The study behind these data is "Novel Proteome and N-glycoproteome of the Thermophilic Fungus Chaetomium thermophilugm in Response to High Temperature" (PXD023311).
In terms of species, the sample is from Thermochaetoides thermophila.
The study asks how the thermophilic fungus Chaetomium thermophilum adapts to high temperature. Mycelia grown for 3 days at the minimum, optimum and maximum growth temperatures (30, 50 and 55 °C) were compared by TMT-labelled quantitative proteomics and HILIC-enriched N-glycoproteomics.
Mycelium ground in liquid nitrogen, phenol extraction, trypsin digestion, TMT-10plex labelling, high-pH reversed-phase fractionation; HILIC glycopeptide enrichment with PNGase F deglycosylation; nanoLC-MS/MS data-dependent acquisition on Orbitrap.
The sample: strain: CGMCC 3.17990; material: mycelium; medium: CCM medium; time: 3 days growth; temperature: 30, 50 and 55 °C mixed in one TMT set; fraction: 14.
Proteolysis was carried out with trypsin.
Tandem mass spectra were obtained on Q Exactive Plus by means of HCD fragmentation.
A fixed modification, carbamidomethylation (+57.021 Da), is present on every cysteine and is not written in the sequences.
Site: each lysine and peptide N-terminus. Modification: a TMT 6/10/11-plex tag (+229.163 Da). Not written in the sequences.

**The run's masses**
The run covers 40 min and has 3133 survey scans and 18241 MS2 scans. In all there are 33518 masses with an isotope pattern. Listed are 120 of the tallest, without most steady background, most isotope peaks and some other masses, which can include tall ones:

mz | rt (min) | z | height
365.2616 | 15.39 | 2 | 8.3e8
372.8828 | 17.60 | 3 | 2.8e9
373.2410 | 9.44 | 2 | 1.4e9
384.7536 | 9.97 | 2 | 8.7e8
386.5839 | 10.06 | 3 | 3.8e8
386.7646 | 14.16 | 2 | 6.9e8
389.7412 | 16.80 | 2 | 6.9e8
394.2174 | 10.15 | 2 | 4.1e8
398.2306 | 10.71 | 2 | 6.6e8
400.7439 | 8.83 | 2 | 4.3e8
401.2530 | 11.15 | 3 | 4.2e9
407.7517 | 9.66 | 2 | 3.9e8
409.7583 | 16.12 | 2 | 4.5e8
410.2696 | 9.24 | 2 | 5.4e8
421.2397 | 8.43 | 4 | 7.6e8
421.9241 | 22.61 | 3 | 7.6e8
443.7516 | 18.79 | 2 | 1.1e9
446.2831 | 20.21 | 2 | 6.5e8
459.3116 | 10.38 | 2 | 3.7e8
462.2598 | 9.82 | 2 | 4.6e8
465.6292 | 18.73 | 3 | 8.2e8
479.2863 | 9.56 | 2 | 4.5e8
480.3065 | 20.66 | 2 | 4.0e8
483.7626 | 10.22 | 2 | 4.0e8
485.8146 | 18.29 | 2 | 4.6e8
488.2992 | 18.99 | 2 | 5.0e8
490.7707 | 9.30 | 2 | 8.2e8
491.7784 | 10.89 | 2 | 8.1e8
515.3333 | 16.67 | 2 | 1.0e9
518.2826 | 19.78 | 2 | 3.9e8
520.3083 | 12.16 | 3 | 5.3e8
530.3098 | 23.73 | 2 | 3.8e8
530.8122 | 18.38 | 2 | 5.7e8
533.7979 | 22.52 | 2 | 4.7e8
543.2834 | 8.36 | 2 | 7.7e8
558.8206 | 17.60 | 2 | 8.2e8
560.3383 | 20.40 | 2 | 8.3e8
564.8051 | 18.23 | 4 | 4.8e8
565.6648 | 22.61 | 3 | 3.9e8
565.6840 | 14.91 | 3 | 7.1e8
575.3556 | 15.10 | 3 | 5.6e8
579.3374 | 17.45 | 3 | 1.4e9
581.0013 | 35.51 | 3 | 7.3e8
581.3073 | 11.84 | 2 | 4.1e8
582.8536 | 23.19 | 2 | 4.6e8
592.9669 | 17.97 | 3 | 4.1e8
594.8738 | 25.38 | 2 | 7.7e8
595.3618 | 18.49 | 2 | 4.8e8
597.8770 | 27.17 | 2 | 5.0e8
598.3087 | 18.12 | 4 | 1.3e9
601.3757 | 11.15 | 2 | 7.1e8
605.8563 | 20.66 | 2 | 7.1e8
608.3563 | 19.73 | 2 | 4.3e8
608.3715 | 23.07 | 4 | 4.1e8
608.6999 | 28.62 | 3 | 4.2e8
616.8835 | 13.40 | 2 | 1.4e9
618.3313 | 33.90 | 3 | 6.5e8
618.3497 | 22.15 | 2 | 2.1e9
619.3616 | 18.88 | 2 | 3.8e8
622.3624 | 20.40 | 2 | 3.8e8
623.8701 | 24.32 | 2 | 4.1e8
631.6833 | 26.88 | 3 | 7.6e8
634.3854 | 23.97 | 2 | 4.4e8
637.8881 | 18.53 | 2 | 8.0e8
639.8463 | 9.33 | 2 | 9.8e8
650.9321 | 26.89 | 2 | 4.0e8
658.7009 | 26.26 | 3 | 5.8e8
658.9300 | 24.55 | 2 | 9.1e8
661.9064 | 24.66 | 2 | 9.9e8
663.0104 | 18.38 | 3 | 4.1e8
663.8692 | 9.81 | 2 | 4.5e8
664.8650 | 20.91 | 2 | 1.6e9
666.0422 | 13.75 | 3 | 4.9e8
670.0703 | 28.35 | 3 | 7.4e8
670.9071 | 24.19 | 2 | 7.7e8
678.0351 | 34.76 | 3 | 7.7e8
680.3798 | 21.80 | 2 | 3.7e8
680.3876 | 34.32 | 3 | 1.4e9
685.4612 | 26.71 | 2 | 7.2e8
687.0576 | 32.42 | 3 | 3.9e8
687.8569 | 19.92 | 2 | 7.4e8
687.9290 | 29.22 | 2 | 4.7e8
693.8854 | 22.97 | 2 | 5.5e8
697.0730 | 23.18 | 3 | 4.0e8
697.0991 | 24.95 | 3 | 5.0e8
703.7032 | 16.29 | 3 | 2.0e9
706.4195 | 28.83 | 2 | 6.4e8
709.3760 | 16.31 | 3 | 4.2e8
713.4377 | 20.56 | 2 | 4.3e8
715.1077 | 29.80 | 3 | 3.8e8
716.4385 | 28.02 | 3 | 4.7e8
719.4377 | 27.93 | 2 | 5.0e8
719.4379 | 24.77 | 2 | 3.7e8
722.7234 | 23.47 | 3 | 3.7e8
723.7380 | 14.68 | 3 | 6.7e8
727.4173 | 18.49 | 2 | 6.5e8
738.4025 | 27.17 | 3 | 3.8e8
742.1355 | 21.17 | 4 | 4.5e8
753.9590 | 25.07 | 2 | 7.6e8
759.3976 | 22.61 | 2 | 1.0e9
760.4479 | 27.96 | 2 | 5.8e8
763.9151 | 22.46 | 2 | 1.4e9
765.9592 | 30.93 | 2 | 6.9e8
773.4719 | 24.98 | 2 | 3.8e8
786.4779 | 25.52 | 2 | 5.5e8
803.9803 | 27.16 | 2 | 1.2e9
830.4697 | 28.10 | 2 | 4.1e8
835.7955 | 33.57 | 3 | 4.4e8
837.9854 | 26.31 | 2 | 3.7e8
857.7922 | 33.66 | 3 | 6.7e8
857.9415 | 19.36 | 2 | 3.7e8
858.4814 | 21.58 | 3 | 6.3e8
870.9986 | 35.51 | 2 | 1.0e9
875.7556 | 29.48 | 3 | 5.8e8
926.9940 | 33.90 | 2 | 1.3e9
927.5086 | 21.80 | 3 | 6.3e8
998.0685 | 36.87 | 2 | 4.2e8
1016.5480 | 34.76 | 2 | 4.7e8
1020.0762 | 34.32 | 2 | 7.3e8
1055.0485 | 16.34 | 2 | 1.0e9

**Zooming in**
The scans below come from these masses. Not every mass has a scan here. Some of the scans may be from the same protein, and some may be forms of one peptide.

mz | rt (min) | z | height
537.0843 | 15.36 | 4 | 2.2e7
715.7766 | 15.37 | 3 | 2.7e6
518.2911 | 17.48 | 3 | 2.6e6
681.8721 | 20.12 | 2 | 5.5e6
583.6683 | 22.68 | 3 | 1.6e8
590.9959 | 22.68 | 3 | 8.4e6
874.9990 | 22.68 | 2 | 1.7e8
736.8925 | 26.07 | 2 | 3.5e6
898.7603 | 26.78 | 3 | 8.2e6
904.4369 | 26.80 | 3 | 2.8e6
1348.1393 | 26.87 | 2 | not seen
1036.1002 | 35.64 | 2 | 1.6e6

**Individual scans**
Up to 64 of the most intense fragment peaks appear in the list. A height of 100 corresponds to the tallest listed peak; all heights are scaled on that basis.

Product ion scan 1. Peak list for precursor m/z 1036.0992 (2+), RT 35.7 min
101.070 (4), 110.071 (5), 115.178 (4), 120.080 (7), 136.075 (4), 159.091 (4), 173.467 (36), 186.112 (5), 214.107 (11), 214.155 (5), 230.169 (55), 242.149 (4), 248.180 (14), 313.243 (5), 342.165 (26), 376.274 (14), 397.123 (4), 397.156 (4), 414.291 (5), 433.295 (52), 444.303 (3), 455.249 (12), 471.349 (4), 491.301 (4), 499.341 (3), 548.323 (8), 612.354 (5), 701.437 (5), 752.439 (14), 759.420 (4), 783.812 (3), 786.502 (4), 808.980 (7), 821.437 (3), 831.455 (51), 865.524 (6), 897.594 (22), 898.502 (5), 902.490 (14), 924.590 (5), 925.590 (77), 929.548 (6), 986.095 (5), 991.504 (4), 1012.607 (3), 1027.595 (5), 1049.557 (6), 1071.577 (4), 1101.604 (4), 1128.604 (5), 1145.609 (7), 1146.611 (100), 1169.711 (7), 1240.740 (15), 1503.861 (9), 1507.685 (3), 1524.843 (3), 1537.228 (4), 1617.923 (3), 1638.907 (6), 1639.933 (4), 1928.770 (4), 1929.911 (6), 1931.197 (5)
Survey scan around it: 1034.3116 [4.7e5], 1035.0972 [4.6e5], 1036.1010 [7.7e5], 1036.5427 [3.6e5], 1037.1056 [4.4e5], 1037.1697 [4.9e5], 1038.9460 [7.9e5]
Suggested sequence: none found

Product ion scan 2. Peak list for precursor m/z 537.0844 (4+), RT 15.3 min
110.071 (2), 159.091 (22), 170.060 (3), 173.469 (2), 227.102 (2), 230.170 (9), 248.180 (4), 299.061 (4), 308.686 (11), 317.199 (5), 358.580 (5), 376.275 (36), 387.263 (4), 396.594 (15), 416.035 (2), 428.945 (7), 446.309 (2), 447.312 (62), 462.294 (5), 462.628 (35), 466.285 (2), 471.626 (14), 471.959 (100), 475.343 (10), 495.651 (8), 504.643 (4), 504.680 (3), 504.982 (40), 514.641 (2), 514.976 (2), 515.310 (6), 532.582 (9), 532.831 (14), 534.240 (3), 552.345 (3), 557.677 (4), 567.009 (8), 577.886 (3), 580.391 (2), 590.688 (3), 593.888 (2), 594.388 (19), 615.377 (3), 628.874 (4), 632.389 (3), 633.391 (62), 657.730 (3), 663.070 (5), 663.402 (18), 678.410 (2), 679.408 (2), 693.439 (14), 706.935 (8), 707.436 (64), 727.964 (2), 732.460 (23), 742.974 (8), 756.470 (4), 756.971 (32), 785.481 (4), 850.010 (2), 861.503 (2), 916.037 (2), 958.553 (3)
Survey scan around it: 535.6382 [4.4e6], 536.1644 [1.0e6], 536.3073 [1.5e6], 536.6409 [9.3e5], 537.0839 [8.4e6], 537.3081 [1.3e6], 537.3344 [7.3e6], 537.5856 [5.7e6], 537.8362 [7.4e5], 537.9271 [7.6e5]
Suggested sequence: KKENPEVWAK (confidence 99%)
Source protein: Zinc finger domain-containing protein (CTHT_0005220, G0RY32, Chaetomium thermophilum)
Fragment ions: y1 = 376.275; y2 = 447.312; y3 = 633.391; y3(2+) = 317.199; y4 = 732.460; y5 = 861.503; y6 = 958.553; b3(3+) = 358.580; b4(2+) = 594.388; b4(3+) = 396.594; b5(3+) = 428.945; b6(2+) = 707.436; b6(3+) = 471.959; b7(2+) = 756.971; b7(3+) = 504.982; b8(2+) = 850.010; b8(3+) = 567.009; b9(3+) = 590.688; y3-H2O = 615.377; y3-NH3(2+) = 308.686; prec-H2O(4+) = 532.582; prec-NH3(4+) = 532.831; internal PE = 227.102; Imm-W = 159.091; tag ion = 230.170

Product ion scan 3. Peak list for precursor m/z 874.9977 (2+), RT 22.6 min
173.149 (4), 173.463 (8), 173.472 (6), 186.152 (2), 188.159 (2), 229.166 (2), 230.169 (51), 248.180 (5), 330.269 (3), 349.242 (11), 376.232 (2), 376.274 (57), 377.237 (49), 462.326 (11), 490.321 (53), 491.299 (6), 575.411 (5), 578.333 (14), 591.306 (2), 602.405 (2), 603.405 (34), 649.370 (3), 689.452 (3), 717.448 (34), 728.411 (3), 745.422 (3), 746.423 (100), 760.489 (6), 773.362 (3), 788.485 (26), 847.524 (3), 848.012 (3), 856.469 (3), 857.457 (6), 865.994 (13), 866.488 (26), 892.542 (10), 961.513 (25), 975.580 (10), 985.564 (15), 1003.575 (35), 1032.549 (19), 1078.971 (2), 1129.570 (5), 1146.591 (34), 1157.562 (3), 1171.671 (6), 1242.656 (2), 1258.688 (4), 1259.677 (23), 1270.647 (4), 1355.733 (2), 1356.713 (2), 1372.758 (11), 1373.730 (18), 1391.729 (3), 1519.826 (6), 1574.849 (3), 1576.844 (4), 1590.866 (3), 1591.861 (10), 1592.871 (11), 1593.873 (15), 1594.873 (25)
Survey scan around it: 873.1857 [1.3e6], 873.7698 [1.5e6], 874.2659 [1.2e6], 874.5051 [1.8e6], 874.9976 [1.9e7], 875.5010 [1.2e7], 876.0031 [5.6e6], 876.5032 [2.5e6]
Suggested sequence: FIINASQPASDK (confidence 99%)
Source protein: 60S ribosomal protein L22-like protein (CTHT_0052850, G0SDS8, Chaetomium thermophilum)
Fragment ions: y1 = 376.274; y2 = 491.299; y3 = 578.333; y4 = 649.370; y5 = 746.423; y7 = 961.513; y8 = 1032.549; y9 = 1146.591; y10 = 1259.677; y11 = 1372.758; b1 = 377.237; b2 = 490.321; b3 = 603.405; b4 = 717.448; b5 = 788.485; b7 = 1003.575; b9 = 1171.671; b10 = 1258.688; b11 = 1373.730; y5-H2O = 728.411; y6-H2O = 856.469; y6-NH3 = 857.457; y9-NH3 = 1129.570; y10-NH3 = 1242.656; b7-H2O = 985.564; a1 = 349.242; a2 = 462.326; a3 = 575.411; a4 = 689.452; a5 = 760.489; a7 = 975.580; prec-H2O(2+) = 865.994; prec-NH3(2+) = 866.488; tag ion = 230.169

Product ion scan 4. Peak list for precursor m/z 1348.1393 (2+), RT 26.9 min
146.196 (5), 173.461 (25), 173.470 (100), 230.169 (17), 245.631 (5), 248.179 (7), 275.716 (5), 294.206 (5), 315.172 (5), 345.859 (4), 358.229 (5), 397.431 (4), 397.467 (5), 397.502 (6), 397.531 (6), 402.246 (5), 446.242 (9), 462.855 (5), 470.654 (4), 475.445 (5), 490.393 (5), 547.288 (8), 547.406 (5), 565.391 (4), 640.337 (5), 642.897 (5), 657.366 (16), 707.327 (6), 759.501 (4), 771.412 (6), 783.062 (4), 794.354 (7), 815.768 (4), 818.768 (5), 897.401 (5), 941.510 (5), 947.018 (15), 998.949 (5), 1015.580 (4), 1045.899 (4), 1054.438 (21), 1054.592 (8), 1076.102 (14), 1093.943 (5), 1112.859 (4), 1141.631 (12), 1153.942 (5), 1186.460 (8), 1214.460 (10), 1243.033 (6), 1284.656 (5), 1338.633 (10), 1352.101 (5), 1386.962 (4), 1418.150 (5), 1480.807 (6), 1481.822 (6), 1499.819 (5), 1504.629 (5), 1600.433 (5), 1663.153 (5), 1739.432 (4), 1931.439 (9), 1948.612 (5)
Suggested sequence: SETCSMECPELSLAVNPGTLGGR as its M+1 isotope (confidence 99%)
Source protein: Zinc finger domain-containing protein (CTHT_0005220, G0RY32, Chaetomium thermophilum)
Fragment ions: y4 = 402.246; y7 = 657.366; y8 = 771.412; y10 = 941.510; y11 = 1054.592; y12 = 1141.631; y15 = 1480.807; b2 = 446.242; b3 = 547.288; b4 = 707.327; b5 = 794.354; b7 = 1054.438; b8 = 1214.460; y7-NH3 = 640.337; prec-H2O(2+) = 1338.633; tag ion = 230.169; y15 isotope = 1481.822

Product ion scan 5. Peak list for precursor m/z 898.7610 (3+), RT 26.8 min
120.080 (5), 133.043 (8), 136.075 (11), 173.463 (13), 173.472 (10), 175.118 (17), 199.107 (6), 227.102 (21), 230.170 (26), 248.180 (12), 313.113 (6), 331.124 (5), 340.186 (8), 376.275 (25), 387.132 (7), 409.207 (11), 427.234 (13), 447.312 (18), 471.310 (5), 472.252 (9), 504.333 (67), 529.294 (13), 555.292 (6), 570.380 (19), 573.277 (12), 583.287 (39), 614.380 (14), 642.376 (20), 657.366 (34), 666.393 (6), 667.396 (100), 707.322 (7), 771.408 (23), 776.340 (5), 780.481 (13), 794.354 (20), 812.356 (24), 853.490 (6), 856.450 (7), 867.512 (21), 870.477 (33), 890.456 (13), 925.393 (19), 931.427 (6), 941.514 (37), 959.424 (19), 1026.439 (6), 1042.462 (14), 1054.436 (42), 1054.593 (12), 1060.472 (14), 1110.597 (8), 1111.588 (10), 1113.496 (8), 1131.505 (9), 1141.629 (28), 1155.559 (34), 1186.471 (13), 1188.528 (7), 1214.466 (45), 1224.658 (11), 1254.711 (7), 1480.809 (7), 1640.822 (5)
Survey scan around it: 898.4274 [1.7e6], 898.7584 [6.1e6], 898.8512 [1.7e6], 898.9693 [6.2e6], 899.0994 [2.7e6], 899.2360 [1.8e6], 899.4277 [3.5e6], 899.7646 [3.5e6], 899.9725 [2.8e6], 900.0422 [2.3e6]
Suggested sequence: SETCSMECPELSLAVNPGTLGGR (confidence 99%)
Source protein: Zinc finger domain-containing protein (CTHT_0005220, G0RY32, Chaetomium thermophilum)
Fragment ions: y1 = 175.118; y7 = 657.366; y8 = 771.408; y9 = 870.477; y10 = 941.514; y11 = 1054.593; y12 = 1141.629; y13 = 1254.711; y15 = 1480.809; b4 = 707.322; b5 = 794.354; b6 = 925.393; b7 = 1054.436; b8 = 1214.466; b5-H2O = 776.340; a7 = 1026.439; a8 = 1186.471; internal PEL = 340.186; internal ECP = 387.132; Imm-C(cam) = 133.043; tag ion = 230.170
Further peaks fit a co-eluting peptide: GQNIPSGPMIPWDR/2 at m/z 898.97, with b3 = 529.294; y4 = 573.277; b4 = 642.376; y10 = 1155.559; b10 = 1224.658

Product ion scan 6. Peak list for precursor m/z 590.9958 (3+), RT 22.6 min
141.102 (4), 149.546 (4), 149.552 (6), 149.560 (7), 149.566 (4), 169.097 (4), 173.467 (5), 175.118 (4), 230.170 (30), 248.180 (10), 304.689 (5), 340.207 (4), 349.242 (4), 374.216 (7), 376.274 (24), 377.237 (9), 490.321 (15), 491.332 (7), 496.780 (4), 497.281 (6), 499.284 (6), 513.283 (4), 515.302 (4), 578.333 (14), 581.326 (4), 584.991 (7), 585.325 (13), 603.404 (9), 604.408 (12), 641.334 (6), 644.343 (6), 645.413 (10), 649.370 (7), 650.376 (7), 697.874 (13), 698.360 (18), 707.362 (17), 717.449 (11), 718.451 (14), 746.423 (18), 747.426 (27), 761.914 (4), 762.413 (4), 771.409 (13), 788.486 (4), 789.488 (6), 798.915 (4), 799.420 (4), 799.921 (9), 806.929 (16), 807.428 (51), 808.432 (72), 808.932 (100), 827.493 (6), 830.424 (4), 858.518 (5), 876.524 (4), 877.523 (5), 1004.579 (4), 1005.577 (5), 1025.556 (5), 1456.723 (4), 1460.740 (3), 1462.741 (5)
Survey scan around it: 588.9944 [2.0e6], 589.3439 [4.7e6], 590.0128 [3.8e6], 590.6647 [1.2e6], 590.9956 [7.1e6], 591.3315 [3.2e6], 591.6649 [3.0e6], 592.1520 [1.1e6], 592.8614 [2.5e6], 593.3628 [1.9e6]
Suggested sequence: none found

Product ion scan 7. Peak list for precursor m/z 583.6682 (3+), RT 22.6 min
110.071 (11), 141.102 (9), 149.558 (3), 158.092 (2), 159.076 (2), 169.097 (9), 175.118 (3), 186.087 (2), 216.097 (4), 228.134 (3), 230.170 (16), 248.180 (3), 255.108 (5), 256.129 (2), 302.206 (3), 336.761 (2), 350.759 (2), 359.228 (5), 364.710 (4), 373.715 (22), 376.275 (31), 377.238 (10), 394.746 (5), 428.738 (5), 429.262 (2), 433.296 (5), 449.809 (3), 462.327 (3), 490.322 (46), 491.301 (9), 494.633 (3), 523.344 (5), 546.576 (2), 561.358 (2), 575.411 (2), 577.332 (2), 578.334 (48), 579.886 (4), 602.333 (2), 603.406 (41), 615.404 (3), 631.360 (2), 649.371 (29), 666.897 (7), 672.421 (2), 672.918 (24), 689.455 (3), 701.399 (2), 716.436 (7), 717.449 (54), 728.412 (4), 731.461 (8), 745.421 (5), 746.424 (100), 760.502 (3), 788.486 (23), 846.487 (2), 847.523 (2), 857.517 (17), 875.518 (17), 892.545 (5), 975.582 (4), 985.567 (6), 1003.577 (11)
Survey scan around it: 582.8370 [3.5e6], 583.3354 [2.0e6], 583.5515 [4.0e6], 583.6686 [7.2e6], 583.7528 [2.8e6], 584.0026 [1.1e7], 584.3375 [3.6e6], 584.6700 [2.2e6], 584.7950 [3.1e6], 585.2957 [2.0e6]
Same neutral mass as scan 3, at another charge and at about the same time. The peaks in common include that scan's b4, b5, b7, y1, y2, y3, y4 and y5.
Suggested sequence: FIINASQPASDK (confidence 99%)
Source protein: 60S ribosomal protein L22-like protein (CTHT_0052850, G0SDS8, Chaetomium thermophilum)
Fragment ions: y1 = 376.275; y2 = 491.301; y3 = 578.334; y4 = 649.371; y5 = 746.424; y5(2+) = 373.715; b1 = 377.238; b2 = 490.322; b3 = 603.406; b4 = 717.449; b5 = 788.486; b6 = 875.518; b7 = 1003.577; y4-H2O = 631.360; y5-H2O = 728.412; y5-H2O(2+) = 364.710; y6-H2O(2+) = 428.738; b7-H2O = 985.567; a2 = 462.327; a3 = 575.411; a4 = 689.455; a6 = 847.523; a7 = 975.582; internal PA-CO = 141.102; internal NA-CO = 158.092; internal AS = 159.076; internal PA = 169.097; internal NA = 186.087; internal SQ = 216.097; internal IN = 228.134; internal PAS = 256.129; tag ion = 230.170

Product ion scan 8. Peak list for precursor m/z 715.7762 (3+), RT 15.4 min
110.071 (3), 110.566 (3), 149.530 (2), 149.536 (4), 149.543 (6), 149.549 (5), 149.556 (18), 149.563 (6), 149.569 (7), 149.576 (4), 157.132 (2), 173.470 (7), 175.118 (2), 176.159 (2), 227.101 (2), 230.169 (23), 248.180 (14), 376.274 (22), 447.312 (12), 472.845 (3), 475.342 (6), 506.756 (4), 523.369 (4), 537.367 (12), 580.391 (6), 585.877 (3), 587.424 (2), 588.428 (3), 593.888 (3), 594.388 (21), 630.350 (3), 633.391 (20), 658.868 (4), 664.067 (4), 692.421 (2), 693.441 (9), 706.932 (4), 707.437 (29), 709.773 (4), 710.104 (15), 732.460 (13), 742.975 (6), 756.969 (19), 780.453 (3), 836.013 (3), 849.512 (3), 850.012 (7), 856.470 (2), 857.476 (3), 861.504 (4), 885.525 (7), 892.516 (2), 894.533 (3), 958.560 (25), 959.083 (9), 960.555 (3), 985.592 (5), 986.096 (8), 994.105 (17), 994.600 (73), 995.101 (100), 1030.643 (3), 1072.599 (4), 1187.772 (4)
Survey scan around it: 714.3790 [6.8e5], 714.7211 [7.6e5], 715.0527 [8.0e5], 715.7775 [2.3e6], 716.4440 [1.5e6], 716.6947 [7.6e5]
Same neutral mass as scan 2, at another charge and at about the same time. Shared peaks include scan 2's b7(2+), b8(2+), y1, y2, y3, y4, y5 and y6.
Suggested sequence: KKENPEVWAK (confidence 99%)
Source protein: Zinc finger domain-containing protein (CTHT_0005220, G0RY32, Chaetomium thermophilum)
Fragment ions: y1 = 376.274; y2 = 447.312; y3 = 633.391; y4 = 732.460; y5 = 861.504; y6 = 958.560; y7 = 1072.599; b1 = 587.424; b2(2+) = 472.845; b3(2+) = 537.367; b4 = 1187.772; b4(2+) = 594.388; b6(2+) = 707.437; b7(2+) = 756.969; b8(2+) = 850.012; b9(2+) = 885.525; b4-NH3(2+) = 585.877; prec-H2O(3+) = 709.773; prec-NH3(3+) = 710.104; tag ion = 230.169

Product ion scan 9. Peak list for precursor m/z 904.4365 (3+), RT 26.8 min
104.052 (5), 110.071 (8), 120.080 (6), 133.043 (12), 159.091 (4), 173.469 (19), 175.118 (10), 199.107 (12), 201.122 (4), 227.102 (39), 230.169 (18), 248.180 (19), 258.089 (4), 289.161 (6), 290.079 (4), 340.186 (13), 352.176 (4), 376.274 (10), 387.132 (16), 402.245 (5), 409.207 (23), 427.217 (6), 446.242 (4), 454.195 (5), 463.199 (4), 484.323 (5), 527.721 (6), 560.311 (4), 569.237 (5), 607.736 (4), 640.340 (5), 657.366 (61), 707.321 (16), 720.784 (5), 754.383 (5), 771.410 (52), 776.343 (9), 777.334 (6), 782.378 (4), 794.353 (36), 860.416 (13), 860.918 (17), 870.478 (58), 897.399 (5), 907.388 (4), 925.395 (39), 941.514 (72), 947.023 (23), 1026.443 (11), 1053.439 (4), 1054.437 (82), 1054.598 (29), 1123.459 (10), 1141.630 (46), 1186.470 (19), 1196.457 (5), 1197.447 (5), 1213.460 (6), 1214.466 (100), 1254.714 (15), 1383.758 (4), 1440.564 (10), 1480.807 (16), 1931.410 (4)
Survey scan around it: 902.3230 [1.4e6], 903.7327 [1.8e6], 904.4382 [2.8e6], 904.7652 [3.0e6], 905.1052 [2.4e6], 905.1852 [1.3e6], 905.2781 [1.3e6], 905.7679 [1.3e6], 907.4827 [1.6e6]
Suggested sequence: SETCSMECP[Oxidation]ELSLAVNPGTLGGR as its M+1 isotope (confidence 90%)
Source protein: Zinc finger domain-containing protein (CTHT_0005220, G0RY32, Chaetomium thermophilum)
Fragment ions: y1 = 175.118; y3 = 289.161; y4 = 402.245; y6 = 560.311; y7 = 657.366; y8 = 771.410; y9 = 870.478; y10 = 941.514; y11 = 1054.598; y12 = 1141.630; y13 = 1254.714; y14 = 1383.758; b2 = 446.242; b4 = 707.321; b5 = 794.353; b6 = 925.395; b7 = 1054.437; b8 = 1214.466; y7-NH3 = 640.340; y8-NH3 = 754.383; b5-H2O = 776.343; b6-H2O = 907.388; b8-H2O = 1196.457; a6 = 897.399; a7 = 1026.443; a8 = 1186.470; internal LS = 201.122; internal EC = 290.079; Imm-M = 104.052; Imm-C(cam) = 133.043; tag ion = 230.169

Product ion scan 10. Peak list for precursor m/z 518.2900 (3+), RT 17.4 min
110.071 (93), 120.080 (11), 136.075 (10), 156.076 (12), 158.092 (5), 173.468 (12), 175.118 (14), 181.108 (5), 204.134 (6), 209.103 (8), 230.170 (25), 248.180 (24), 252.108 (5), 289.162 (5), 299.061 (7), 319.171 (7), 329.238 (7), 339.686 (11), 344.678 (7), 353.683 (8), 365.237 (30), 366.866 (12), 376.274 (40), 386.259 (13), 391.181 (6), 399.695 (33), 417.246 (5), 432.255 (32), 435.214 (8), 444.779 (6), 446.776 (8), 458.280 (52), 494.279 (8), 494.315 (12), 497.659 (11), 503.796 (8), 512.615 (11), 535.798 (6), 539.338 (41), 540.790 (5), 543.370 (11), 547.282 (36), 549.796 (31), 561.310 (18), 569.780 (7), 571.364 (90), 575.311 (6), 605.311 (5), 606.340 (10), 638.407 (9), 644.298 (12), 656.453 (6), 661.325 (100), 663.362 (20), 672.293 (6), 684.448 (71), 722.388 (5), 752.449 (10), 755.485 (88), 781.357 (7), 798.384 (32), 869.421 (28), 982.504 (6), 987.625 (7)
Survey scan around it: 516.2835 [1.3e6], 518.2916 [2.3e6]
Suggested sequence: VEIIAHNDLSGR (confidence 99%)
Source protein: 60S ribosomal protein L22-like protein (CTHT_0052850, G0SDS8, Chaetomium thermophilum)
Fragment ions: y1 = 175.118; y3 = 319.171; y4 = 432.255; y5 = 547.282; y6 = 661.325; y7 = 798.384; y7(2+) = 399.695; y8 = 869.421; y8(2+) = 435.214; y9 = 982.504; b1 = 329.238; b2 = 458.280; b3 = 571.364; b4 = 684.448; b5 = 755.485; b6(2+) = 446.776; b7(2+) = 503.796; b8(2+) = 561.310; y1-NH3 = 158.092; y6-NH3 = 644.298; y7-NH3 = 781.357; y7-NH3(2+) = 391.181; a3 = 543.370; a4 = 656.453; prec-NH3(3+) = 512.615; internal AH-CO = 181.108; internal AH = 209.103; internal HN = 252.108; Imm-H = 110.071; tag ion = 230.170

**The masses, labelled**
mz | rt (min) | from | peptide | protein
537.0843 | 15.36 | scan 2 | KKENPEVWAK | Zinc finger domain-containing protein (G0RY32)
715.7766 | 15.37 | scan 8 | KKENPEVWAK | Zinc finger domain-containing protein (G0RY32)
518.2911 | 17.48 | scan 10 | VEIIAHNDLSGR | 60S ribosomal protein L22-like protein (G0SDS8)
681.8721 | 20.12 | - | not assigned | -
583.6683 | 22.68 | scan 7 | FIINASQPASDK | 60S ribosomal protein L22-like protein (G0SDS8)
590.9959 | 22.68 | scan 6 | not assigned | -
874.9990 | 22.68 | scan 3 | FIINASQPASDK | 60S ribosomal protein L22-like protein (G0SDS8)
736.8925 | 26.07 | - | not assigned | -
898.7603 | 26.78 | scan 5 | SETCSMECPELSLAVNPGTLGGR | Zinc finger domain-containing protein (G0RY32)
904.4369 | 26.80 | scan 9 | SETCSMECP[Oxidation]ELSLAVNPGTLGGR as its M+1 isotope | Zinc finger domain-containing protein (G0RY32)
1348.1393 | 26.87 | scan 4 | SETCSMECPELSLAVNPGTLGGR as its M+1 isotope | Zinc finger domain-containing protein (G0RY32)
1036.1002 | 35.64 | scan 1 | not assigned | -

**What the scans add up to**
- Scans 2, 4, 5, 8 and 9: 2 peptides of Zinc finger domain-containing protein (CTHT_0005220, G0RY32, Chaetomium thermophilum). These scans cover residues 147-156 and 311-333 of its 468 residues.
- Scans 3, 7 and 10: 2 peptides of 60S ribosomal protein L22-like protein (CTHT_0052850, G0SDS8, Chaetomium thermophilum). These scans cover residues 21-32 and 70-81 of its 127 residues.